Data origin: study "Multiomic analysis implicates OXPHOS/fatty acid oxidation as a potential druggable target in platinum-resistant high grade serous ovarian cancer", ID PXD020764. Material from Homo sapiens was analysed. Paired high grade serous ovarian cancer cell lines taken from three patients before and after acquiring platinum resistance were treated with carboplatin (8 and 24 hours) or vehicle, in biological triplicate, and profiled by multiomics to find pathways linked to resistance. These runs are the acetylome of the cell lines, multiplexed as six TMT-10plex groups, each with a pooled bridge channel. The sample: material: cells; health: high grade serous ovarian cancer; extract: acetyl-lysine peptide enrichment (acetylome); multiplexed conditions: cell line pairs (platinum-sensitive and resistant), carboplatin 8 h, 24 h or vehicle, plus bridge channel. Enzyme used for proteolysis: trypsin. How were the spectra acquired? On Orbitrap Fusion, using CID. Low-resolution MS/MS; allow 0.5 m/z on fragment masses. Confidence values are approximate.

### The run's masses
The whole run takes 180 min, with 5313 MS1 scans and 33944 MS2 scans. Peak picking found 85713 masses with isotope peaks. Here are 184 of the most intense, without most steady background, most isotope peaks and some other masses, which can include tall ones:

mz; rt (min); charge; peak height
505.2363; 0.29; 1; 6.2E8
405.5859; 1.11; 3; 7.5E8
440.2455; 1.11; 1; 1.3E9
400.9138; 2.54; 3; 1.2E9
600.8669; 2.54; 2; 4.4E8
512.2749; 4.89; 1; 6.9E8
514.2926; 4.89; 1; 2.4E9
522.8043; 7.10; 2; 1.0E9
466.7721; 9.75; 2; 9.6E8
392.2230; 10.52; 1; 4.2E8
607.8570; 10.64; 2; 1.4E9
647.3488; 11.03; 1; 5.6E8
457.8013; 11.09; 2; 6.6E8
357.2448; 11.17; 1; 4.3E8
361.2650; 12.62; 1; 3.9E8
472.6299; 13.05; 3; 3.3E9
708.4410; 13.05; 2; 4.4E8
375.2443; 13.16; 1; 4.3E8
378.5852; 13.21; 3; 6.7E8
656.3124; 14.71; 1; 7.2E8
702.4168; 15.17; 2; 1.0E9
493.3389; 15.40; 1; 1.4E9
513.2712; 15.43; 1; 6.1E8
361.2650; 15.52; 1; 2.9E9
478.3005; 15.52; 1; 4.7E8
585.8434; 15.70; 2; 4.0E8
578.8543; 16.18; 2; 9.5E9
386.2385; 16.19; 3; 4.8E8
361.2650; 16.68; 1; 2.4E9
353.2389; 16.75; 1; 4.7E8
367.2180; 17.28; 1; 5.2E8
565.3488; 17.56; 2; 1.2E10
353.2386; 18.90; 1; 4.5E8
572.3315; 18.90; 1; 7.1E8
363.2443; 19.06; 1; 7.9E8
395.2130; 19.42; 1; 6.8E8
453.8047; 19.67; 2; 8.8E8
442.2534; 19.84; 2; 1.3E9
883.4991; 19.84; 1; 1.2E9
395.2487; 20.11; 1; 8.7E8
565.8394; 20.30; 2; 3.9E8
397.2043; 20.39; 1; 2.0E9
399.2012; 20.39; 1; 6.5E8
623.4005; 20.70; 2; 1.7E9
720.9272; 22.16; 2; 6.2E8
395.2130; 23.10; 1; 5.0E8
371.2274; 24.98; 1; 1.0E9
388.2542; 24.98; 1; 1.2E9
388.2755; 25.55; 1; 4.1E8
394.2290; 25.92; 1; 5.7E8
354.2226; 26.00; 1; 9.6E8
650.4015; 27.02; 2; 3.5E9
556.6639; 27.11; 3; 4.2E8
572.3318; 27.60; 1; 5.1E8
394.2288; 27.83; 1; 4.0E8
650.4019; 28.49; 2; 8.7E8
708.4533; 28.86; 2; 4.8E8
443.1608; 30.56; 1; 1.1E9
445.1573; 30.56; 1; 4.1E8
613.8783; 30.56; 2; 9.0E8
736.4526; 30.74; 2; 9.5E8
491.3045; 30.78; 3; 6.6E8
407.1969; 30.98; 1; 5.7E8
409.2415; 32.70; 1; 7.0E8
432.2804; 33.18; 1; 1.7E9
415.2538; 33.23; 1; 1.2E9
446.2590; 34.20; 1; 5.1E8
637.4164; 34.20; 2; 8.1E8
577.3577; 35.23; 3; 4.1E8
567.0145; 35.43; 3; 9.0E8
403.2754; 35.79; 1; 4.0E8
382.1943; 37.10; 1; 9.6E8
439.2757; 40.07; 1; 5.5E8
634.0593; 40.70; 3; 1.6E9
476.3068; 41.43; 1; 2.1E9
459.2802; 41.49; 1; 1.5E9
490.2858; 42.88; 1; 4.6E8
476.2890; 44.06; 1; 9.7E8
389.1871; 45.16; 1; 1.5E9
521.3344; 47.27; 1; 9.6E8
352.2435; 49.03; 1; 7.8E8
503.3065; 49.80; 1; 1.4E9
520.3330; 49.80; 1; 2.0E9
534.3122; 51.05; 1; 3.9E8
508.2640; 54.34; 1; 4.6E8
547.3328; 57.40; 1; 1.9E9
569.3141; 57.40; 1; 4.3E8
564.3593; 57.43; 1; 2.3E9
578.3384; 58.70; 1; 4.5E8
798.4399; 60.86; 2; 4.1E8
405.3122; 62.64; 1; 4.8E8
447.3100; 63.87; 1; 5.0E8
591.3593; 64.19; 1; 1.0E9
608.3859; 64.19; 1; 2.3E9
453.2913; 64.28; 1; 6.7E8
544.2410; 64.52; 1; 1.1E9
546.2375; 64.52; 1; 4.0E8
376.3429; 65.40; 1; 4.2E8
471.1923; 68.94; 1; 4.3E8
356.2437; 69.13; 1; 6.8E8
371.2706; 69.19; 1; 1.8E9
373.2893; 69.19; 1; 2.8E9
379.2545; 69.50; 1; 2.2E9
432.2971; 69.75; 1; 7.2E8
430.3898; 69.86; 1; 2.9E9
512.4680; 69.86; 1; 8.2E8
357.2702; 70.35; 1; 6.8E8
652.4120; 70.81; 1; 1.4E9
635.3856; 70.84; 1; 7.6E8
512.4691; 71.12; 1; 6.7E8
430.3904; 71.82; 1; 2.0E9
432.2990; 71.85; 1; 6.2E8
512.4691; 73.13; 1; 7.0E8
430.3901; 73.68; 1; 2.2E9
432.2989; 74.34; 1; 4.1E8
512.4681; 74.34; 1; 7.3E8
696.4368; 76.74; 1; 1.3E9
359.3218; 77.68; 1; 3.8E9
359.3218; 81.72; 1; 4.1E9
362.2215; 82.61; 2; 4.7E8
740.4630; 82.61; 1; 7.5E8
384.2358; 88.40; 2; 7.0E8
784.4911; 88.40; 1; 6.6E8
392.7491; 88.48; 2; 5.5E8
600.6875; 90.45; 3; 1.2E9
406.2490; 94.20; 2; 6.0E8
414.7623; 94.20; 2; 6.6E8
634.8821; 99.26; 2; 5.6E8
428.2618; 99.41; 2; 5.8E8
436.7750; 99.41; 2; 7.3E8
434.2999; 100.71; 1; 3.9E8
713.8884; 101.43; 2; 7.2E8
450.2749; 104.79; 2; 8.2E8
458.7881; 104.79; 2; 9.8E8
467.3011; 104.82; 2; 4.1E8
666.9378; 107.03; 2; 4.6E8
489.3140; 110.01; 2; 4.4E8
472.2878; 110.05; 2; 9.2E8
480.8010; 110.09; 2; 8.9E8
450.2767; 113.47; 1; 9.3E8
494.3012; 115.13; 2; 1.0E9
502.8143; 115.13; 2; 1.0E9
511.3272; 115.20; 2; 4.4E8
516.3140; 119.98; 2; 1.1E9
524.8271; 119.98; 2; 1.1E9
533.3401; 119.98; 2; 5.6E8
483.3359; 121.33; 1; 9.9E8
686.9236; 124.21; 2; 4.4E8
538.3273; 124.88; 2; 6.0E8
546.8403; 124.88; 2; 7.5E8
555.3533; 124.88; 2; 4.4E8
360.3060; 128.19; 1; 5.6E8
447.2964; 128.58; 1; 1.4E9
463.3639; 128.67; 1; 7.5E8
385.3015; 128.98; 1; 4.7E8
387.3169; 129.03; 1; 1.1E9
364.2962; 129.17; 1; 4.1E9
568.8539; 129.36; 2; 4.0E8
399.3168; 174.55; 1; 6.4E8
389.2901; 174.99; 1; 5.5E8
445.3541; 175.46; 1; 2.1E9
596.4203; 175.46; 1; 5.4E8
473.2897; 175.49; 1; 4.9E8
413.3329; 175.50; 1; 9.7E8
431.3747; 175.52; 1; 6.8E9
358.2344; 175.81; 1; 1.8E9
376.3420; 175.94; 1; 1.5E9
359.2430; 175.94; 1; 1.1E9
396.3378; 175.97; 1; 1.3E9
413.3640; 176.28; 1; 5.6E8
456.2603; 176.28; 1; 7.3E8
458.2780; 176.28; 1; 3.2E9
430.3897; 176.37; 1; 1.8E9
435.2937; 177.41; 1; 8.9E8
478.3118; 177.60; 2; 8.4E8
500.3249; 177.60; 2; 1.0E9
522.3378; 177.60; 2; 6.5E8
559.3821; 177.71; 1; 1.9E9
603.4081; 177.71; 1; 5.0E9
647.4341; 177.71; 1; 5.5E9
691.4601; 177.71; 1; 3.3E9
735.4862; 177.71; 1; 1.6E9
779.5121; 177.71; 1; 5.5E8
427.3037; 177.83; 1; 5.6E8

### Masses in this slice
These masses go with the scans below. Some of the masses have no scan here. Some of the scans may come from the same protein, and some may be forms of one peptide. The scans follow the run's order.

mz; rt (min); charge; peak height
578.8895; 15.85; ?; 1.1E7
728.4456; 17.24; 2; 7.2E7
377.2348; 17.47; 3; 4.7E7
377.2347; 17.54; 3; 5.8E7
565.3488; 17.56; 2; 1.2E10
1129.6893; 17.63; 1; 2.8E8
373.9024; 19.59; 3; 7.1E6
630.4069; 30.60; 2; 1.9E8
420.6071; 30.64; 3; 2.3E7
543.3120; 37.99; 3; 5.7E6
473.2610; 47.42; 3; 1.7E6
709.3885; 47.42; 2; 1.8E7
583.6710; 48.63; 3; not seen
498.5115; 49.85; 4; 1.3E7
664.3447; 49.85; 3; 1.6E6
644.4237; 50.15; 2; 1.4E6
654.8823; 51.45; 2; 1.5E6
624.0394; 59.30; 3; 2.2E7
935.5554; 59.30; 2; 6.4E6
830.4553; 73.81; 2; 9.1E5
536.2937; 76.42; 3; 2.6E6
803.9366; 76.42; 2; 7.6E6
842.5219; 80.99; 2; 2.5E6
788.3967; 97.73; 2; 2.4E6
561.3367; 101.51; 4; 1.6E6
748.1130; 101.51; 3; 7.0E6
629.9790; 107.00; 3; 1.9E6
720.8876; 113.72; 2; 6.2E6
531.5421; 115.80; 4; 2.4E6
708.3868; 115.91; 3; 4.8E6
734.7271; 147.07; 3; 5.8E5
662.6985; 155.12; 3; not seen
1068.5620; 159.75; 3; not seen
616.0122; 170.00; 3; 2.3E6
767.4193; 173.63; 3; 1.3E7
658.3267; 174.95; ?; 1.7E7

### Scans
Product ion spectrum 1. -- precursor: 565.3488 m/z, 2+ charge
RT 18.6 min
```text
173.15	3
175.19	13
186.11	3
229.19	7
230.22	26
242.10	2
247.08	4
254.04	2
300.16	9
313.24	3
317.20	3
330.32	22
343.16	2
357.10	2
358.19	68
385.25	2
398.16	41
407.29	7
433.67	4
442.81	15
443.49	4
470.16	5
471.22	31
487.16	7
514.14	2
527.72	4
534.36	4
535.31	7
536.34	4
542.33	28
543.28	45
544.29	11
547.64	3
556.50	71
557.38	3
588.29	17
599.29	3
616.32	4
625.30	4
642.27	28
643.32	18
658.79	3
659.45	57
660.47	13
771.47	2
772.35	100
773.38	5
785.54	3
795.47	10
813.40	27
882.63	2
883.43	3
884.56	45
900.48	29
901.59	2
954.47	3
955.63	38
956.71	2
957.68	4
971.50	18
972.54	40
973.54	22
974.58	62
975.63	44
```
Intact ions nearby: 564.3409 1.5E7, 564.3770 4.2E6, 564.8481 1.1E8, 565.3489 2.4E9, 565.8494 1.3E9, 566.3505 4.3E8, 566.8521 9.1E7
Top candidate: (+229.16)-QLATK(+42.01)AAR [99%]
Protein: Histone H3.1 (H3C1, P68431) (or a close relative)
Interpreted peaks: y1 175.19, y2-NH3 229.19, y3-NH3 300.16, y3 317.20, a1 or y6²⁺ 330.32, b1 358.19, b6²⁺ 442.81, y4-NH3 470.16, b2 471.22, y4 487.16, b3 542.33, parent-H2O²⁺ 556.50, y5 588.29, b4-H2O 625.30, y6-NH3 642.27, y6 659.45, y6 isotope 660.47, y7 772.35, y7 isotope 773.38, b5-H2O 795.47, b5 813.40, b6 884.56, b7 955.63, b7 isotope 956.71

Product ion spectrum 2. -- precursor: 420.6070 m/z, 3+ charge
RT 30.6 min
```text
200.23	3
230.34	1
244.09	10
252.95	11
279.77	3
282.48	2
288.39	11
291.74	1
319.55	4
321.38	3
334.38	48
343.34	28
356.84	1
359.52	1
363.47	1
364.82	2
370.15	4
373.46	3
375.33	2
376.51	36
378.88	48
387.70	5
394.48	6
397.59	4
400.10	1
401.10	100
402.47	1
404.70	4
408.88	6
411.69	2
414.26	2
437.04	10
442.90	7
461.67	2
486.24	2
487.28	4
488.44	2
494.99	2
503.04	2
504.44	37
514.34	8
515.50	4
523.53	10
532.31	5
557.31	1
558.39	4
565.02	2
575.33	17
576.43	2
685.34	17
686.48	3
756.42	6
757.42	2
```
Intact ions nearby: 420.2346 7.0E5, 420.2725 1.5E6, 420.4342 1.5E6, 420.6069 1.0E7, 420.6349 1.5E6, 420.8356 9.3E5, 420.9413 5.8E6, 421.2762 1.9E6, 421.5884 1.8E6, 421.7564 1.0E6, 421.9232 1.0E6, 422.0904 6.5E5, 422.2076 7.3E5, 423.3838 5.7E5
Top candidate: (+229.16)-AITK(+42.01)AQK(+229.16) [90%]
Protein: Histone H2B type 1-B (H2BC3, P33778)
Interpreted peaks: y2²⁺ 252.95, y3²⁺ 288.39, b4-H2O²⁺ 334.38, b4²⁺ 343.34, y4²⁺ 373.46, y1 376.51, b5²⁺ 378.88, b2 414.26, b6²⁺ 442.90, y2 504.44, y3-NH3 558.39, y3 575.33, y3 isotope 576.43, b4 685.34, b4 isotope 686.48, b5 756.42, b5 isotope 757.42

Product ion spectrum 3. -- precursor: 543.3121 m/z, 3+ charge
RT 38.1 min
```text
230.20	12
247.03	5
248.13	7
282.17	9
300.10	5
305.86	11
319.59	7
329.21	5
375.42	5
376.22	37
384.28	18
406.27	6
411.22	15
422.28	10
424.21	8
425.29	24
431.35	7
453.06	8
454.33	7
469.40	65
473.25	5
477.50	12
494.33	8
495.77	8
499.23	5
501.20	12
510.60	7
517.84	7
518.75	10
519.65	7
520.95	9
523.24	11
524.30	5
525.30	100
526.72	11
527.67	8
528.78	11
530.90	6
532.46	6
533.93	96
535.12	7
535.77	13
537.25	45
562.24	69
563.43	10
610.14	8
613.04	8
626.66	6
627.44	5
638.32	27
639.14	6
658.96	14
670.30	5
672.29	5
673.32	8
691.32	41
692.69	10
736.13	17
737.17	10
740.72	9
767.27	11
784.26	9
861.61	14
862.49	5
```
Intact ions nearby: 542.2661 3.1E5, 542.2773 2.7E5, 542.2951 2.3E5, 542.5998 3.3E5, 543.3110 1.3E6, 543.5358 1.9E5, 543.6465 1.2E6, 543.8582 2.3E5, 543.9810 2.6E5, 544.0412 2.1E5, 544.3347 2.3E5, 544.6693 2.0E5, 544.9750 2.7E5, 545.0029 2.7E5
Top candidate: (+229.16)-VATHEK(+42.01)EWK(+229.16) [99%]
Protein: Host cell factor 1 (HCFC1, P51610)
Interpreted peaks: b4²⁺ 319.59, b1 329.21, y1 376.22, b5²⁺ 384.28, y4²⁺ 431.35, b6²⁺ 469.40, a3 473.25, y5²⁺ 495.77, b3 501.20, b7²⁺ 533.93, parent-H2O³⁺ 537.25, y2 562.24, y2 isotope 563.43, b8²⁺ 626.66, b4 638.32, b4 isotope 639.14, y3-H2O 673.32, y3 691.32, b5 767.27

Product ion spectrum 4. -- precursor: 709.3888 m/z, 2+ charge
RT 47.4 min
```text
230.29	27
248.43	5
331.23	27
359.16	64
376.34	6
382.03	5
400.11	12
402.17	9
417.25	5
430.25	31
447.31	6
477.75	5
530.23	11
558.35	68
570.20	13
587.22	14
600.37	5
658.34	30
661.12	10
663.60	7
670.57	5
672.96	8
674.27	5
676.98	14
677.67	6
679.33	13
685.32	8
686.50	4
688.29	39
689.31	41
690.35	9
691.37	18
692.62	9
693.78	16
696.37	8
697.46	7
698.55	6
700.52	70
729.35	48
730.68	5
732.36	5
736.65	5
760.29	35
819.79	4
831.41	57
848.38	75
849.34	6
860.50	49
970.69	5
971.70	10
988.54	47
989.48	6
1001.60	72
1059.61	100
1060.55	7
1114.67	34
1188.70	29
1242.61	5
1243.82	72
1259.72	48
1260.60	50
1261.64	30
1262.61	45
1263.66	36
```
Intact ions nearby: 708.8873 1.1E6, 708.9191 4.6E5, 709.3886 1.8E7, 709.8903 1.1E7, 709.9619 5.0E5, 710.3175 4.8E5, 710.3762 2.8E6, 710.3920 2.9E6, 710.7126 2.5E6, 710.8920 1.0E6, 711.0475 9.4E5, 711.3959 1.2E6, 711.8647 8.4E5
Top candidate: (+229.16)-EAQMAAK(+42.01)LER [99%]
Protein: Stathmin (STMN1, P16949)
Interpreted peaks: a1 331.23, b1 359.16, a2 402.17, y3 417.25, b2 430.25, a3 or y9²⁺ 530.23, b3 558.35, y4 587.22, y5 658.34, b4 689.31, b4 isotope 690.35, parent-H2O²⁺ 700.52, y6 729.35, a5 732.36, b5 760.29, b6 831.41, y7 860.50, y8 988.54, y8 isotope 989.48, b7 1001.60, y9 1059.61, y9 isotope 1060.55, b8 1114.67

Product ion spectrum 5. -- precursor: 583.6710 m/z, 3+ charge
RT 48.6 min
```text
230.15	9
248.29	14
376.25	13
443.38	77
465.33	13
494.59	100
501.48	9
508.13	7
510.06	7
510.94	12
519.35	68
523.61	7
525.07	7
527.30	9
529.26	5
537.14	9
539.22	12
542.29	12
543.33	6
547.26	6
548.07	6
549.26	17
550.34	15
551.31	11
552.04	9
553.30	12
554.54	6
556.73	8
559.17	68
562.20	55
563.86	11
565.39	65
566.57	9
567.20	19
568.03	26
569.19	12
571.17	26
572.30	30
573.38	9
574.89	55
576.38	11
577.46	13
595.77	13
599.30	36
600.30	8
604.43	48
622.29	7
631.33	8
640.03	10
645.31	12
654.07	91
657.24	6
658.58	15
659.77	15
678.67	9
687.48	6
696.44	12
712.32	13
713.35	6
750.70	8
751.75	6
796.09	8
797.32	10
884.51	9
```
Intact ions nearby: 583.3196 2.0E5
Top candidate: (+229.16)-AQPAVNGK(+42.01)LGVPNGR [90%]
Protein: RNA polymerase II elongation factor ELL (ELL, P55199)
Interpreted peaks: y4 443.38, b8²⁺ 519.35, y10²⁺ 527.30, y5 542.29, y6 599.30, y6 isotope 600.30, b10²⁺ 604.43, b11²⁺ 654.07, b5 696.44, y7 712.32, y7 isotope 713.35

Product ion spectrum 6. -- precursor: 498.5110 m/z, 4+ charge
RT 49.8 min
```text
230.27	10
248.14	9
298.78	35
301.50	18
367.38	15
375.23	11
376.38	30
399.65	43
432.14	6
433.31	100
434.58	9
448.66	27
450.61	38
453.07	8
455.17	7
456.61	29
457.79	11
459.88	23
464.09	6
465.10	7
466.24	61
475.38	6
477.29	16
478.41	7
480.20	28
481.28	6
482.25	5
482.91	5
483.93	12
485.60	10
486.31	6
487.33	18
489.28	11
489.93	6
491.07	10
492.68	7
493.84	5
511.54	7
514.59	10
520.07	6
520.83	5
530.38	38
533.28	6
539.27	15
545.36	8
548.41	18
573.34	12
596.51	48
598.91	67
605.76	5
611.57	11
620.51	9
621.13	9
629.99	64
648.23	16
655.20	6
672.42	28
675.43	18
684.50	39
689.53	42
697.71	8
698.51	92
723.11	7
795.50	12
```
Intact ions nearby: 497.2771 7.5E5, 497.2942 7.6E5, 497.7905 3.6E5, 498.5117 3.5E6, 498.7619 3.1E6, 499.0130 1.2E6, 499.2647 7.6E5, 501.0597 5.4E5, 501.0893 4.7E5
Top candidate: (+229.16)-GYPTFHYYHYGK(+229.16) [99%]
Protein: Protein disulfide-isomerase A5 (PDIA5, Q14554)
Interpreted peaks: y3²⁺ 298.78, y4²⁺ 367.38, y1 376.38, y7³⁺ 399.65, y2 433.31, b9³⁺ 466.24, y6²⁺ 530.38, b7²⁺ 548.41, y3 596.51, y7²⁺ 598.91, b8-H2O²⁺ 621.13, b8²⁺ 629.99, y8²⁺ 672.42, b9-H2O²⁺ 689.53, b9²⁺ 698.51, y9²⁺ 723.11, b5 795.50

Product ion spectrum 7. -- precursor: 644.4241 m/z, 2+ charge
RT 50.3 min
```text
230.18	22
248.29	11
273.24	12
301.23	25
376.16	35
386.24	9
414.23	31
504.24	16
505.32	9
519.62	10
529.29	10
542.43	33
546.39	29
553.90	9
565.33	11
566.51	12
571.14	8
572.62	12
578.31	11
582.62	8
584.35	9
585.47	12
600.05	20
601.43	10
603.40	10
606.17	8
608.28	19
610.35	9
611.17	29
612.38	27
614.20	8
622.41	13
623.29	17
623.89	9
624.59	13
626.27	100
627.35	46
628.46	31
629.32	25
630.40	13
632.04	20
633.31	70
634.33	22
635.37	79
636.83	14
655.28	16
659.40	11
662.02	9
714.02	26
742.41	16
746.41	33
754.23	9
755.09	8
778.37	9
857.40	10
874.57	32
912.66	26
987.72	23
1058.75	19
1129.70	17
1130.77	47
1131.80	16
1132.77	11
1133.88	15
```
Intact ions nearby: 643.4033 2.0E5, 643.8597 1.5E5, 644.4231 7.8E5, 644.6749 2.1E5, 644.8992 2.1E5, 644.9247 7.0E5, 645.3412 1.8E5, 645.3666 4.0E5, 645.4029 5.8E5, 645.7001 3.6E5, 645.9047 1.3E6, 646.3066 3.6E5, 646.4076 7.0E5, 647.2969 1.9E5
Top candidate: (+229.16)-AIQSLK(+42.01)K(+229.16) [99%]
Protein: ATP synthase F(0) complex subunit g, mitochondrial (ATP5MG, O75964) (or a close relative)
Interpreted peaks: a1 273.24, b1 301.23, y1 376.16, a2 386.24, b2 414.23, y2-NH3 529.29, b3 542.43, y2 546.39, parent-H2O²⁺ 635.37, y3 659.40, b5 742.41, y4 746.41, y5 874.57, b6 912.66, y6 987.72

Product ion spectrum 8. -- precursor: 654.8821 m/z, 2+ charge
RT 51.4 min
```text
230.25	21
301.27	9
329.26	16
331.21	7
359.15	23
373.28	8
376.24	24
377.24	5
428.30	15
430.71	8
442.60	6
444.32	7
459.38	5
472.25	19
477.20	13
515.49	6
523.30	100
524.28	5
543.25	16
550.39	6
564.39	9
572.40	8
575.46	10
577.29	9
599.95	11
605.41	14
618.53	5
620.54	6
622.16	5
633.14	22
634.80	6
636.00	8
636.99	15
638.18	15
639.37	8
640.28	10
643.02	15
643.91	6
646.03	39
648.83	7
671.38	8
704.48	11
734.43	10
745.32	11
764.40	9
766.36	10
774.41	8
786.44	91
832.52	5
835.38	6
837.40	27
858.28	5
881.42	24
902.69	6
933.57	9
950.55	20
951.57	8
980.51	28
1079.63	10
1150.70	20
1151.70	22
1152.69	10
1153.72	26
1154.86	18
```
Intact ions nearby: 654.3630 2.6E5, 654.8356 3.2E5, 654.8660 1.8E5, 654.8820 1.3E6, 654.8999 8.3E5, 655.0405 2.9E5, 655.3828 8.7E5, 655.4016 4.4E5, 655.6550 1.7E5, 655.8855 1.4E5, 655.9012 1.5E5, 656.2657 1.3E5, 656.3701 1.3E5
Top candidate: (+229.16)-EIAQDFK(+229.16) [99%]
Protein: Histone H3.1 (H3C1, P68431) (or a close relative)
Interpreted peaks: a1 331.21, b1 359.15, y1 376.24, y1 isotope 377.24, a2 444.32, b2 472.25, y2 523.30, y2 isotope 524.28, b3 543.25, parent-H2O²⁺ 646.03, b4 671.38, y4 766.36, b5 786.44, y5 837.40, b6 or y6-NH3 933.57, y6 950.55, y6 isotope 951.57

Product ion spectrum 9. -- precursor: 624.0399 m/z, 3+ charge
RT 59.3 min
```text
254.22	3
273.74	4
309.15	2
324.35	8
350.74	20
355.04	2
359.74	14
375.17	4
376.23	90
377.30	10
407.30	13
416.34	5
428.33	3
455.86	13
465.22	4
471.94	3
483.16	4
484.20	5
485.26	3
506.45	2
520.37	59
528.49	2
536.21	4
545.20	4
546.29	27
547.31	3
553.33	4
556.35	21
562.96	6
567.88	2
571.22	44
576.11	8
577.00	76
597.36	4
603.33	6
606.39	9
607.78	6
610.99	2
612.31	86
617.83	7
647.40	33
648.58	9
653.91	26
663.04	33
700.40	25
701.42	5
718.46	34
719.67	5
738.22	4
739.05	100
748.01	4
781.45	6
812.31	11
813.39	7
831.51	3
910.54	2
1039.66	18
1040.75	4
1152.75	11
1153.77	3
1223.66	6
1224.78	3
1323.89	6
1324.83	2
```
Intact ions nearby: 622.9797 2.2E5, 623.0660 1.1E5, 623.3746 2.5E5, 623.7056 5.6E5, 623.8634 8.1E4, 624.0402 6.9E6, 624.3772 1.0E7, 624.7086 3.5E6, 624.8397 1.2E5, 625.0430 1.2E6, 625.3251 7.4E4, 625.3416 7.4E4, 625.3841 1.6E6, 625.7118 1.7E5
Top candidate: (+229.16)-VVQPQEEIATK(+42.01)K(+229.16) [99%]
Protein: Integrator complex subunit 4 (INTS4, Q96HW7)
Interpreted peaks: y2²⁺ 273.74, y3²⁺ 324.35, y4²⁺ 359.74, y1 376.23, y1 isotope 377.30, y5²⁺ 416.34, b2 428.33, b6²⁺ 455.86, b7²⁺ 520.37, y2 546.29, y2 isotope 547.31, b3 556.35, b8-H2O²⁺ 567.88, b8²⁺ 577.00, b9-H2O²⁺ 603.33, b9²⁺ 612.31, y3 647.40, y3 isotope 648.58, b10-H2O²⁺ 653.91, b10²⁺ 663.04, y4-H2O 700.40, y4 718.46, b11-H2O²⁺ 739.05, b11²⁺ 748.01, b5 781.45, y5 831.51, b6 910.54, b7 1039.66, b7 isotope 1040.75, b8 1152.75, b8 isotope 1153.77, b9 1223.66, b9 isotope 1224.78

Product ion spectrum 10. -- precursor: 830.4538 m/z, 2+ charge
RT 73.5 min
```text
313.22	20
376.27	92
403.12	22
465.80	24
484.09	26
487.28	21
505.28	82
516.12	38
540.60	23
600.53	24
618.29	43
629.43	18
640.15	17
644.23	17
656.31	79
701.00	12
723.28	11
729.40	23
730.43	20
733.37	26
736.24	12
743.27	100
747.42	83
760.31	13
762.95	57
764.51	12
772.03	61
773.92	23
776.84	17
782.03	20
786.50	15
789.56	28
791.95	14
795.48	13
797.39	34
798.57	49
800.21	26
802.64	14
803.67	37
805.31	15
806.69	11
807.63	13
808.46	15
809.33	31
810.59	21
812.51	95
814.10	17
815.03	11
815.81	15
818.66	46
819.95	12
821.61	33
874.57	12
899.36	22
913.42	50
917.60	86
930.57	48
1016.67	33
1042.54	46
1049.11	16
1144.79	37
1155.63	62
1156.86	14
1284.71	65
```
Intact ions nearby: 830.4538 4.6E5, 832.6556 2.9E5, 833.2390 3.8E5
Top candidate: (+42.01)-ASSDIQVK(+42.01)ELEK(+229.16) [99%]
Protein: Stathmin (STMN1, P16949)
Interpreted peaks: y1 376.27, b4 403.12, y2-H2O 487.28, y2 505.28, b5 516.12, y3 618.29, y8²⁺ 629.43, b6 644.23, y4-H2O 729.40, b7 743.27, y4 747.42, y11²⁺ 773.92, parent-H2O²⁺ 821.61, b8 913.42, y5 917.60, y6 1016.67, b9 1042.54, y7 1144.79, b10 1155.63, b11 1284.71

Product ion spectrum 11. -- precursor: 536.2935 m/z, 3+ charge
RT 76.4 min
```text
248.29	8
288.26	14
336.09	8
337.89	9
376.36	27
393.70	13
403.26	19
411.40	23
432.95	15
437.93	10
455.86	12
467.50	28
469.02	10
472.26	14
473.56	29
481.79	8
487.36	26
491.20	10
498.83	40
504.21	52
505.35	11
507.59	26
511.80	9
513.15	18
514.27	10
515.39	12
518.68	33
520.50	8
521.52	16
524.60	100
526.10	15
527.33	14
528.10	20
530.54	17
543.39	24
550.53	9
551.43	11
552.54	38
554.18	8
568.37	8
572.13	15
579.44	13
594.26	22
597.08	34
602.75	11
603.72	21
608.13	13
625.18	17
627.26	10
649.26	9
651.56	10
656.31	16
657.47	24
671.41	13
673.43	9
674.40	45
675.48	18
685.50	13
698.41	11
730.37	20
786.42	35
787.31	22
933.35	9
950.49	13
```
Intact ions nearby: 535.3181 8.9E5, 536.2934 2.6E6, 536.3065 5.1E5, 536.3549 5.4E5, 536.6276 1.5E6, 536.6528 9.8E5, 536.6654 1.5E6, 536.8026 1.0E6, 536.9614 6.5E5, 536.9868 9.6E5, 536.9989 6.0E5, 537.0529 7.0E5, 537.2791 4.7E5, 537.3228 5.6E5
Against scan 8, the neutral mass is about 298.11 Da heavier. The peaks in common include scan 8's b2, b3, b4 and b5. Moved by the same mass: that scan's y1 to 674.40 (y5 here).
Top candidate: (+229.16)-EIAQDFK(+42.01)TDLR [99%]
Protein: Histone H3.1 (H3C1, P68431) (or a close relative)
Interpreted peaks: y2 288.26, y5²⁺ 337.89, b5²⁺ 393.70, y3 403.26, y6²⁺ 411.40, b6²⁺ 467.50, y7²⁺ 469.02, b2 472.26, y4 504.21, y4 isotope 505.35, a3 515.39, parent-H2O³⁺ 530.54, b3 543.39, b7²⁺ 552.54, y9²⁺ 568.37, b8²⁺ 602.75, b4 671.41, y5 674.40, y5 isotope 675.48, b5 786.42, b5 isotope 787.31

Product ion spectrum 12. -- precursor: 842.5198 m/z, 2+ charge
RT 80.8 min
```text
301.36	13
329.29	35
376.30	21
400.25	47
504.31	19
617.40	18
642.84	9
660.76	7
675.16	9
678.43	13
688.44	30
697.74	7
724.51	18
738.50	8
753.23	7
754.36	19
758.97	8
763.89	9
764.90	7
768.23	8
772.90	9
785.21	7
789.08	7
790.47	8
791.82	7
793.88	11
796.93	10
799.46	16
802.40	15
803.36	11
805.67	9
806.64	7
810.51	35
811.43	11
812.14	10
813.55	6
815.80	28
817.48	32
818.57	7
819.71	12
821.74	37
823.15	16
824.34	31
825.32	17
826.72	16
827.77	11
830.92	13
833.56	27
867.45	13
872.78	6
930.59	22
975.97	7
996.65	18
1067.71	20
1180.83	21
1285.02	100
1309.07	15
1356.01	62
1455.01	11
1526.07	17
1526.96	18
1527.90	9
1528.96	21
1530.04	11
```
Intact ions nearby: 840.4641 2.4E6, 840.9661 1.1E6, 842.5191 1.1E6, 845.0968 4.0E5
Top candidate: (+229.16)-VAPSK(+42.01)LEALQK(+229.16) [90%]
Protein: Negative elongation factor B (NELFB, Q8WX92)
Interpreted peaks: a1 301.36, b1 329.29, y1 376.30, b2 400.25, y2 504.31, y3 617.40, y9²⁺ 642.84, y10²⁺ 678.43, y4 688.44, b5 754.36, y5-H2O 799.46, y5 817.48, y5 isotope 818.57, parent-H2O²⁺ 833.56, b6 867.45, y6 930.59, b7 996.65, b8 1067.71, b9 1180.83, y9 1285.02, y10 1356.01

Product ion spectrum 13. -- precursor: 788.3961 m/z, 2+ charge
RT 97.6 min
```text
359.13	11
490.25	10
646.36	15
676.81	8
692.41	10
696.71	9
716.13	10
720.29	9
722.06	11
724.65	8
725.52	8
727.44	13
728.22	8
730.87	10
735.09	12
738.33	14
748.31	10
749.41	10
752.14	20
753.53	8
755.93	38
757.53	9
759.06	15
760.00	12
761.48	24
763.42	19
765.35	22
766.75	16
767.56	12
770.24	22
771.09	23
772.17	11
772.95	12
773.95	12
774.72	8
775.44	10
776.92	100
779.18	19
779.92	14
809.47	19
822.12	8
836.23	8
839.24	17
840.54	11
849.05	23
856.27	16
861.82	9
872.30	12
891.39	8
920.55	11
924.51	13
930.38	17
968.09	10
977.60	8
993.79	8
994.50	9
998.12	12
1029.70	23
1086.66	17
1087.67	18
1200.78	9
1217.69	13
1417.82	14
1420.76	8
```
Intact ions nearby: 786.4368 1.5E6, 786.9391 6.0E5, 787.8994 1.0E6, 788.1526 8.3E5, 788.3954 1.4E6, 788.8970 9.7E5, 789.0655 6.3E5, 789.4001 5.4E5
Top candidate: (+229.16)-EMGVFMYISNR [99%]
Protein: Procollagen-lysine,2-oxoglutarate 5-dioxygenase 2 (PLOD2, O00469)
Interpreted peaks: b1 or y3-NH3 359.13, b2 490.25, b4 646.36, b5-H2O 775.44, b6 924.51, y7 930.38, y8 1029.70, y9 1086.66, b7 1087.67, b8 1200.78, y10 1217.69

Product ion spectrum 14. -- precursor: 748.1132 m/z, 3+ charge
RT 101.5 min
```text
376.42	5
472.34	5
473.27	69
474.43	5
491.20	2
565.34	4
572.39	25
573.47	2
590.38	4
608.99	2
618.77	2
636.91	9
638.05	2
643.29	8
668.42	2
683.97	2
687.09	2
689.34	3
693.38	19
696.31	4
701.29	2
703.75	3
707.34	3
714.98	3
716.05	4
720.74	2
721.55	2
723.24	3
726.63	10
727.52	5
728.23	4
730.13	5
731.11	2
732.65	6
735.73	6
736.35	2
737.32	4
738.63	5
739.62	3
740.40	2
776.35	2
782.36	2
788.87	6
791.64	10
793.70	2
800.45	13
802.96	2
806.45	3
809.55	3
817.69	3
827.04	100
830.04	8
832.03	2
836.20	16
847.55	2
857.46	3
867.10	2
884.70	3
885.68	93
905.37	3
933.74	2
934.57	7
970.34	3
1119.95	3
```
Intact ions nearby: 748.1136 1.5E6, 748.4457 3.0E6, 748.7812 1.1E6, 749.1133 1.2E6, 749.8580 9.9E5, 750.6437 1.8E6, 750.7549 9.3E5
Top candidate: (+229.16)-VMTSGTGAPAK(+42.01)IITAVPK(+229.16) [90%]
Protein: Host cell factor 1 (HCFC1, P51610)
Interpreted peaks: y1 376.42, y2 473.27, y2 isotope 474.43, y3 572.39, y3 isotope 573.47, b11²⁺ 636.91, y4 643.29, b12²⁺ 693.38, y5-H2O 726.63, b14-H2O²⁺ 791.64, b14²⁺ 800.45, b6 806.45, b15-H2O²⁺ 827.04, b15²⁺ 836.20, y6 857.46, b16²⁺ 885.68, b8 934.57

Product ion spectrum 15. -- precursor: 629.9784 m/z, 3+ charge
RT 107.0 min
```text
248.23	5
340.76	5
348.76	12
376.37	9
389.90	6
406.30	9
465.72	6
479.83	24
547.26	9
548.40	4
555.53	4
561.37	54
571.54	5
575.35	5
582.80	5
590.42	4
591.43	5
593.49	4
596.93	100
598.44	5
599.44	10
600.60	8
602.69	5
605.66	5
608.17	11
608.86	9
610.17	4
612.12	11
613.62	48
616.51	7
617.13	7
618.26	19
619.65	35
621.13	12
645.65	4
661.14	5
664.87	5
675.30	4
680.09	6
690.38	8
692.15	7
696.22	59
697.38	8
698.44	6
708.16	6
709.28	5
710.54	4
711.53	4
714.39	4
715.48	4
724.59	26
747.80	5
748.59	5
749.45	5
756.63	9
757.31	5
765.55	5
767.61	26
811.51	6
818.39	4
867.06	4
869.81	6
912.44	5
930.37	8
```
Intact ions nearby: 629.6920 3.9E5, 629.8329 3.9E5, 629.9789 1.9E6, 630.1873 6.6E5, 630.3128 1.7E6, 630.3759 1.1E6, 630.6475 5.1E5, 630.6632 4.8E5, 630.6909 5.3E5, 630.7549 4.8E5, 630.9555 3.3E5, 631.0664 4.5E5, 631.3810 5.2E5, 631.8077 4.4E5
Top candidate: (+229.16)-HTLVMFYAPWC(+57.02)PH [99%]
Protein: Protein disulfide-isomerase A5 (PDIA5, Q14554)
Interpreted peaks: y5²⁺ 348.76, b5²⁺ 406.30, y7²⁺ 465.72, b6²⁺ 479.83, b7²⁺ 561.37, b8²⁺ 596.93, y4 599.44, y5 696.22, y5 isotope 697.38, y6 767.61, b5 811.51, b12²⁺ 867.06, y7 930.37

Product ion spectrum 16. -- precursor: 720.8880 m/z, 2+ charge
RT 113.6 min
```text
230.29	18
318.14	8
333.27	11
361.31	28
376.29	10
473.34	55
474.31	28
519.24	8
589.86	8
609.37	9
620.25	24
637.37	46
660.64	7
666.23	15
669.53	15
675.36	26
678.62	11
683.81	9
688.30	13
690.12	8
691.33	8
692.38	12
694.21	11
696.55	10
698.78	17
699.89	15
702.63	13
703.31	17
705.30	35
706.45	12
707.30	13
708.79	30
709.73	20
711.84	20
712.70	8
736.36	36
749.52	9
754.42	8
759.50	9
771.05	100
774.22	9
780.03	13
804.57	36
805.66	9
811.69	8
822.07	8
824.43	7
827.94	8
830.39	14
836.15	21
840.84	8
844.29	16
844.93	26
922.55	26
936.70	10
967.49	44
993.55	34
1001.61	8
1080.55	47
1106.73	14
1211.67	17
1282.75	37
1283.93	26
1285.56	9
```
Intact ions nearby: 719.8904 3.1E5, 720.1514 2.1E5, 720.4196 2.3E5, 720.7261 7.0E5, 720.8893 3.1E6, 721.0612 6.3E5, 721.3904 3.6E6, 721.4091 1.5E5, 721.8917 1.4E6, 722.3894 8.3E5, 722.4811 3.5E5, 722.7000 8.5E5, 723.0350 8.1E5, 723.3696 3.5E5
Top candidate: (+229.16)-MLYVWALC(+57.02)R [99%]
Protein: Mitochondrial import inner membrane translocase subunit TIM44 (TIMM44, O43615)
Interpreted peaks: y2-NH3 318.14, a1 333.27, b1 361.31, b2 474.31, y4 519.24, a3 609.37, b3 637.37, y5-NH3 688.30, y5 705.30, y5 isotope 706.45, parent-H2O²⁺ 711.84, b4 736.36, y6 804.57, y6 isotope 805.66, b5 922.55, y7 967.49, b6 993.55, y8 1080.55, b7 1106.73

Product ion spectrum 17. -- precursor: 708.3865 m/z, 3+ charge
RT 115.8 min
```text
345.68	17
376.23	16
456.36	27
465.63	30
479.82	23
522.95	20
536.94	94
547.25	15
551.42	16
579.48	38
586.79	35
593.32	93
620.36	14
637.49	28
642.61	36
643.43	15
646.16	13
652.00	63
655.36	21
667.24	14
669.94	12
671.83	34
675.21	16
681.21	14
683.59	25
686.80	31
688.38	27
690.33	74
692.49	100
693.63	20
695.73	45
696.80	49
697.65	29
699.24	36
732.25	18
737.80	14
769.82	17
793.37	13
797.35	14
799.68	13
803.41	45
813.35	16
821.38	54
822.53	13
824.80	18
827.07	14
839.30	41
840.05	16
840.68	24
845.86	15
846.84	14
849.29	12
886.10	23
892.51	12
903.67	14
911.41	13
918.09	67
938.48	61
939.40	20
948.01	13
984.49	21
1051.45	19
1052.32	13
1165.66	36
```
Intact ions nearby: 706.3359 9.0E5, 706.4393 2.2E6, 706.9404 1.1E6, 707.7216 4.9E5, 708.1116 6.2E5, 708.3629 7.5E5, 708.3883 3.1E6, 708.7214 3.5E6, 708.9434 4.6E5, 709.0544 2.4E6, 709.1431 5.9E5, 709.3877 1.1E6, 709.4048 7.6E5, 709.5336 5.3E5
Top candidate: (+229.16)-LLPHMHNIVEYMLQR [99%]
Protein: Transportin-1 (TNPO1, Q92973)
Interpreted peaks: b4²⁺ 345.68, b2 456.36, b6²⁺ 479.82, b7²⁺ 536.94, y4 547.25, b8²⁺ 593.32, y10²⁺ 652.00, b4 690.33, b5-H2O 803.41, b5 821.38, b5 isotope 822.53, y6 839.30, b13²⁺ 911.41, y7 938.48, y7 isotope 939.40, y8 1051.45, y8 isotope 1052.32, y9 1165.66

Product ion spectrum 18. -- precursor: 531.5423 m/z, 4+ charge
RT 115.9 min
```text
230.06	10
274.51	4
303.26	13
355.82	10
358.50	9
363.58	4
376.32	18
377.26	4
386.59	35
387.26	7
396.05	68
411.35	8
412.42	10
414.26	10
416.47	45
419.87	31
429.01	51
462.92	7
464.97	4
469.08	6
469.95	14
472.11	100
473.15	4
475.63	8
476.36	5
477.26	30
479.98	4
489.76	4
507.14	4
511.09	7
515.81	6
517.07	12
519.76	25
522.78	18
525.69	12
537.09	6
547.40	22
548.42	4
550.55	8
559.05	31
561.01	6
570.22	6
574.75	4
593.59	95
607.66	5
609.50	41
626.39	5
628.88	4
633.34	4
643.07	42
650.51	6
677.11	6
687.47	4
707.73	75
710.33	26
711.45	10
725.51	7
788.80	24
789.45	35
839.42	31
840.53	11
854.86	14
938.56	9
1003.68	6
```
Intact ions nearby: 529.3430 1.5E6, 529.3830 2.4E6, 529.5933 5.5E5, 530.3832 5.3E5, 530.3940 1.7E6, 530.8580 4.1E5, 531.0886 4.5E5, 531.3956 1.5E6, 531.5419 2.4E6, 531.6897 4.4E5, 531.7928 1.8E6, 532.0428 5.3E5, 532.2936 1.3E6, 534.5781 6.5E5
Same neutral mass as scan 17, at another charge and at about the same time. Recurring here: that scan's b6²⁺, b7²⁺, b8²⁺, y4, y6 and y7.
Top candidate: (+229.16)-LLPHMHNIVEYMLQR [99%]
Protein: Transportin-1 (TNPO1, Q92973)
Interpreted peaks: y2 303.26, y5²⁺ 355.82, b7³⁺ 358.50, b8³⁺ 396.05, b5²⁺ 411.35, y3 416.47, y7²⁺ 469.95, b10³⁺ 472.11, b6²⁺ 479.98, b7²⁺ 537.09, y4 547.40, y4 isotope 548.42, b8²⁺ 593.59, b9²⁺ 643.07, b10²⁺ 707.73, y5 710.33, y5 isotope 711.45, y6 839.42, y6 isotope 840.53, b12²⁺ 854.86, y7 938.56

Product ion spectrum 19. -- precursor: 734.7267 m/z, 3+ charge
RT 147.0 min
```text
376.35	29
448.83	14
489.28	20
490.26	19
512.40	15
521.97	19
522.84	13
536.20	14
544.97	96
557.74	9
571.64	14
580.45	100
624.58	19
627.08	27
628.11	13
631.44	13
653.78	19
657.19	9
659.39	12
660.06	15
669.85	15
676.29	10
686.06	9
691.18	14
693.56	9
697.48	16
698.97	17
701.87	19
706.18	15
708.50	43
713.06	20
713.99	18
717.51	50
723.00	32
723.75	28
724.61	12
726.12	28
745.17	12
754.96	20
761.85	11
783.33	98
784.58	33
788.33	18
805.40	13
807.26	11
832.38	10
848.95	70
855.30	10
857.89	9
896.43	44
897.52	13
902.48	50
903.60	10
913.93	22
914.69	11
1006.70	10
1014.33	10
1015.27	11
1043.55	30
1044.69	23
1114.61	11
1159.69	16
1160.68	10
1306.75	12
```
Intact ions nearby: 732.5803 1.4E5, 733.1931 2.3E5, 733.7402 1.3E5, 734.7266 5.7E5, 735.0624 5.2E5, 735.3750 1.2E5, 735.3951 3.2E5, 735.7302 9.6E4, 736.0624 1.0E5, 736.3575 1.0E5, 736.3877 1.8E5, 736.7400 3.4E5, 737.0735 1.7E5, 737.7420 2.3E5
Top candidate: (+229.16)-AFLGGLNWAFIGVDEAHR [99%]
Protein: Chromodomain-helicase-DNA-binding protein 1 (CHD1, O14646)
Interpreted peaks: y8²⁺ 448.83, b8²⁺ 544.97, y10²⁺ 557.74, b9²⁺ 580.45, b10²⁺ 653.78, y7 783.33, b13²⁺ or b6 788.33, y8 896.43, y8 isotope 897.52, b7 902.48, b7 isotope 903.60, y9 1043.55, y9 isotope 1044.69, y10 1114.61, b9 1159.69, b9 isotope 1160.68, b10 1306.75

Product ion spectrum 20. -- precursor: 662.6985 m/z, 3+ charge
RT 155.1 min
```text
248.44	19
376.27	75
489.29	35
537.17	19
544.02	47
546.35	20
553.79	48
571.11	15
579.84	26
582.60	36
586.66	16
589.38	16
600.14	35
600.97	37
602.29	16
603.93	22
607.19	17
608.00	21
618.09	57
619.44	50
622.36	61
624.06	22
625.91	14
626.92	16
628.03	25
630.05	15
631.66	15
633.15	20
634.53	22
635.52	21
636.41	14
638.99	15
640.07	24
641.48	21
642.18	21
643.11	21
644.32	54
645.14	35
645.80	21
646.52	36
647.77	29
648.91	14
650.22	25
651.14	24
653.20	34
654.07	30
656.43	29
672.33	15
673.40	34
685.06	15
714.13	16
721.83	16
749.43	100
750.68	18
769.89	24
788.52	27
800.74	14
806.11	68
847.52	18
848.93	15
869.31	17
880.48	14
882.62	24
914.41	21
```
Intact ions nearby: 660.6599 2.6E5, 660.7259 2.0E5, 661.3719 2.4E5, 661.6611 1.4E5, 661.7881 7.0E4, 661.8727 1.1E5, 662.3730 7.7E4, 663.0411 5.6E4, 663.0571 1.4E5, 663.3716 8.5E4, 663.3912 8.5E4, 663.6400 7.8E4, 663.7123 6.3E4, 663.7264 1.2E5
Top candidate: (+229.16)-GSTSGFLNIMMELK(+229.16) [90%]
Protein: Chromodomain-helicase-DNA-binding protein 1 (CHD1, O14646)
Interpreted peaks: y1 376.27, y2 489.29, b9²⁺ 553.79, b10²⁺ or b5 619.44, y4 749.43, b13²⁺ 806.11, y5 880.48

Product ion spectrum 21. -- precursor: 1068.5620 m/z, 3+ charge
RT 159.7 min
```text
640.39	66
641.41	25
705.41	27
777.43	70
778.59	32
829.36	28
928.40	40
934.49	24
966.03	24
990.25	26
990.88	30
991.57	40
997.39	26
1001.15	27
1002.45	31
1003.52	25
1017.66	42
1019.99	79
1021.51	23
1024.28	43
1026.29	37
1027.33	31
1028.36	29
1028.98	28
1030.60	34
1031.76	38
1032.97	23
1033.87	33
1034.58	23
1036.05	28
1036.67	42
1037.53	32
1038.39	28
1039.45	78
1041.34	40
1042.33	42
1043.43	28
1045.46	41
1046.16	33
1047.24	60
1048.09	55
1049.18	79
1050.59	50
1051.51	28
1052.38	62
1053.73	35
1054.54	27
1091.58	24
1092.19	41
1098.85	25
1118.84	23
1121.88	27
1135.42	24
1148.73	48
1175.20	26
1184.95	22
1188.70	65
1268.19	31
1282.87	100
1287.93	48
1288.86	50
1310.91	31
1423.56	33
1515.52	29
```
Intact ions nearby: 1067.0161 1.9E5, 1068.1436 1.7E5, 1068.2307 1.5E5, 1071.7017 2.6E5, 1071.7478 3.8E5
Top candidate: unknown

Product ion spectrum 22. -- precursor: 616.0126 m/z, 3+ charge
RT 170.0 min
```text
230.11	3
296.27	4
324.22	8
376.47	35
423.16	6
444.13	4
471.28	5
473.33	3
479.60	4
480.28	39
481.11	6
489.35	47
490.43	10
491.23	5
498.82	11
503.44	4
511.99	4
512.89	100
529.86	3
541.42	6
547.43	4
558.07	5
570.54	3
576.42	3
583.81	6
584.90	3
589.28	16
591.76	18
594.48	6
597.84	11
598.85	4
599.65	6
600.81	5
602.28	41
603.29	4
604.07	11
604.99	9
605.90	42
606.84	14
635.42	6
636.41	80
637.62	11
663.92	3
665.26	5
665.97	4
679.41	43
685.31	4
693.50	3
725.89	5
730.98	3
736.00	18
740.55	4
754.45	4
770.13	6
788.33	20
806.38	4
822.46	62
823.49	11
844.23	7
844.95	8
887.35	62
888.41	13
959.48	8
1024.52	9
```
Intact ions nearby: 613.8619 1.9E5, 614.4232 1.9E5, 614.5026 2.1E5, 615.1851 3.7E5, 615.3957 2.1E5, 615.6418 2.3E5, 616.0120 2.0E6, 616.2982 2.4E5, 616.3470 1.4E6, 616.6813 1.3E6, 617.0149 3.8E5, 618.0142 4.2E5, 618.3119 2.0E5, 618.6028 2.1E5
Top candidate: (+229.16)-AWDWVHWFLK(+229.16) [99%]
Protein: Membrane-bound acylglycerophosphatidylinositol O-acyltransferase MBOAT7 (MBOAT7, Q96N66)
Interpreted peaks: y5²⁺ 480.28, y2 489.35, y2 isotope 490.43, b6²⁺ 512.89, y6²⁺ 529.86, b3 602.28, b3 isotope 603.29, b7²⁺ 605.90, y3 636.41, b8²⁺ 679.41, b9²⁺ 736.00, b4 788.33, y4 822.46, y4 isotope 823.49, b5 887.35, b5 isotope 888.41, y5 959.48, b6 1024.52

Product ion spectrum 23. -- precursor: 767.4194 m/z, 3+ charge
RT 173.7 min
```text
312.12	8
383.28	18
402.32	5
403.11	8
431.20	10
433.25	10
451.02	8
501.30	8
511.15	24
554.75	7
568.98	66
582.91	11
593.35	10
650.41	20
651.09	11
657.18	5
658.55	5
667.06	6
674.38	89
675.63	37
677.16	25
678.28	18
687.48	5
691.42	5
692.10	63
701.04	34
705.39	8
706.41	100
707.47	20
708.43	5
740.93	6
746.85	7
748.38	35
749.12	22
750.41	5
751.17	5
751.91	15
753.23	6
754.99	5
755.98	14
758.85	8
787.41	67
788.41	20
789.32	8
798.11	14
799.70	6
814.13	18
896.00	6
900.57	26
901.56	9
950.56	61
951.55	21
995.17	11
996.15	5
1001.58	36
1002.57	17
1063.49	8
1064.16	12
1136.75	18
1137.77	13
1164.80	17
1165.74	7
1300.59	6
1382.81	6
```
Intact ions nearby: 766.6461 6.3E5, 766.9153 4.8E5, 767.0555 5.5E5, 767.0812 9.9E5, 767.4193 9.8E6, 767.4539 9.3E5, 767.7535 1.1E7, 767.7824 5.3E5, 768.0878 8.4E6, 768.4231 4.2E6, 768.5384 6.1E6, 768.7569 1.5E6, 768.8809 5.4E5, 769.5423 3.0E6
Top candidate: (+229.16)-YSLLPFWYTLLYQAHR [99%]
Protein: Neutral alpha-glucosidase AB (GANAB, Q14697)
Interpreted peaks: y2 312.12, y3 383.28, b5²⁺ 402.32, y8²⁺ 501.30, b7²⁺ 568.98, y9²⁺ 582.91, b3 593.35, b8²⁺ 650.41, y10-H2O²⁺ 667.06, y5 674.38, b9-H2O²⁺ 692.10, b9²⁺ 701.04, b4 706.41, b4 isotope 707.47, b10-H2O²⁺ 748.38, y6 787.41, y6 isotope 788.41, y12²⁺ 798.11, b11²⁺ 814.13, y7 900.57, y7 isotope 901.56, b6 950.56, b6 isotope 951.55, b14²⁺ 995.17, y8 1001.58, y8 isotope 1002.57, b15²⁺ 1063.49, b7 1136.75, b7 isotope 1137.77, y9 1164.80, y9 isotope 1165.74, b9-H2O 1382.81

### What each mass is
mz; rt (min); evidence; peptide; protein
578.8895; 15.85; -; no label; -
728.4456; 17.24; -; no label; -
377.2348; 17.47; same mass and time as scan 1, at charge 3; (+229.16)-QLATK(+42.01)AAR; H3C1 (or a close relative)
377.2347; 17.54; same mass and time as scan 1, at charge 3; (+229.16)-QLATK(+42.01)AAR; H3C1 (or a close relative)
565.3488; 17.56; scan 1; (+229.16)-QLATK(+42.01)AAR; H3C1 (or a close relative)
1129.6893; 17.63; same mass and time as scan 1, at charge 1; (+229.16)-QLATK(+42.01)AAR; H3C1 (or a close relative)
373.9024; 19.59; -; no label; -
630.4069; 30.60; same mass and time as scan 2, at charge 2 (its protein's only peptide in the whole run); (+229.16)-AITK(+42.01)AQK(+229.16); H2BC3 (rests on one peptide)
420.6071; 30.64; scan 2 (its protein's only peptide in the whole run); (+229.16)-AITK(+42.01)AQK(+229.16); H2BC3 (rests on one peptide)
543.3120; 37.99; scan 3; (+229.16)-VATHEK(+42.01)EWK(+229.16); HCFC1
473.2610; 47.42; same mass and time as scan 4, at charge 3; (+229.16)-EAQMAAK(+42.01)LER; STMN1
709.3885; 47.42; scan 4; (+229.16)-EAQMAAK(+42.01)LER; STMN1
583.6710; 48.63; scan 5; (+229.16)-AQPAVNGK(+42.01)LGVPNGR; ELL
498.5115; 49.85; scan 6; (+229.16)-GYPTFHYYHYGK(+229.16); PDIA5
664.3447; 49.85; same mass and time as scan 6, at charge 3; (+229.16)-GYPTFHYYHYGK(+229.16); PDIA5
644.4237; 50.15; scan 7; (+229.16)-AIQSLK(+42.01)K(+229.16); ATP5MG (or a close relative)
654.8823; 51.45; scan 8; (+229.16)-EIAQDFK(+229.16); H3C1 (or a close relative)
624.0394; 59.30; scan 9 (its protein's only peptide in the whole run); (+229.16)-VVQPQEEIATK(+42.01)K(+229.16); INTS4 (rests on one peptide)
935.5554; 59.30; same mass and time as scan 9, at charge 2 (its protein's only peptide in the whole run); (+229.16)-VVQPQEEIATK(+42.01)K(+229.16); INTS4 (rests on one peptide)
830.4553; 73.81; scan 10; (+42.01)-ASSDIQVK(+42.01)ELEK(+229.16); STMN1
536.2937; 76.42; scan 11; (+229.16)-EIAQDFK(+42.01)TDLR; H3C1 (or a close relative)
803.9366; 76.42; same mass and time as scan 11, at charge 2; (+229.16)-EIAQDFK(+42.01)TDLR; H3C1 (or a close relative)
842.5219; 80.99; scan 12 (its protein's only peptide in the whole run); (+229.16)-VAPSK(+42.01)LEALQK(+229.16); NELFB (rests on one peptide)
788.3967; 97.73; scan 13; (+229.16)-EMGVFMYISNR; PLOD2
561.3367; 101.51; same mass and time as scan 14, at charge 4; (+229.16)-VMTSGTGAPAK(+42.01)IITAVPK(+229.16); HCFC1
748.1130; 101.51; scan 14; (+229.16)-VMTSGTGAPAK(+42.01)IITAVPK(+229.16); HCFC1
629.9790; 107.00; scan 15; (+229.16)-HTLVMFYAPWC(+57.02)PH; PDIA5
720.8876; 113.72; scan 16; (+229.16)-MLYVWALC(+57.02)R; TIMM44
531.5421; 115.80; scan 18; (+229.16)-LLPHMHNIVEYMLQR; TNPO1
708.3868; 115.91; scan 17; (+229.16)-LLPHMHNIVEYMLQR; TNPO1
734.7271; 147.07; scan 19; (+229.16)-AFLGGLNWAFIGVDEAHR; CHD1
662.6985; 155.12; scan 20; (+229.16)-GSTSGFLNIMMELK(+229.16); CHD1
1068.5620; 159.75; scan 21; no label; -
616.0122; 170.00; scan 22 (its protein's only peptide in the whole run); (+229.16)-AWDWVHWFLK(+229.16); MBOAT7 (rests on one peptide)
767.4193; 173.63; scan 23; (+229.16)-YSLLPFWYTLLYQAHR; GANAB
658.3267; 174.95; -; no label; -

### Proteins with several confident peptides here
- Scans 1, 8 and 11: 3 peptides of Histone H3.1 (H3C1, P68431). These scans cover residues 20-27 and 74-84 of its 136 residues. Each could also come from a close relative.
- Scans 3 and 14: 2 peptides of Host cell factor 1 (HCFC1, P51610). These scans cover residues 283-291 and 803-820 of its 2035 residues.
- Scans 4 and 10: 2 peptides of Stathmin (STMN1, P16949). These scans cover residues 2-13 and 113-122 of its 149 residues.
- Scans 6 and 15: 2 peptides of Protein disulfide-isomerase A5 (PDIA5, Q14554). These scans cover residues 416-428 and 472-483 of its 519 residues.
- Scans 19 and 20: 2 peptides of Chromodomain-helicase-DNA-binding protein 1 (CHD1, O14646). These scans cover residues 601-618 and 743-756 of its 1710 residues.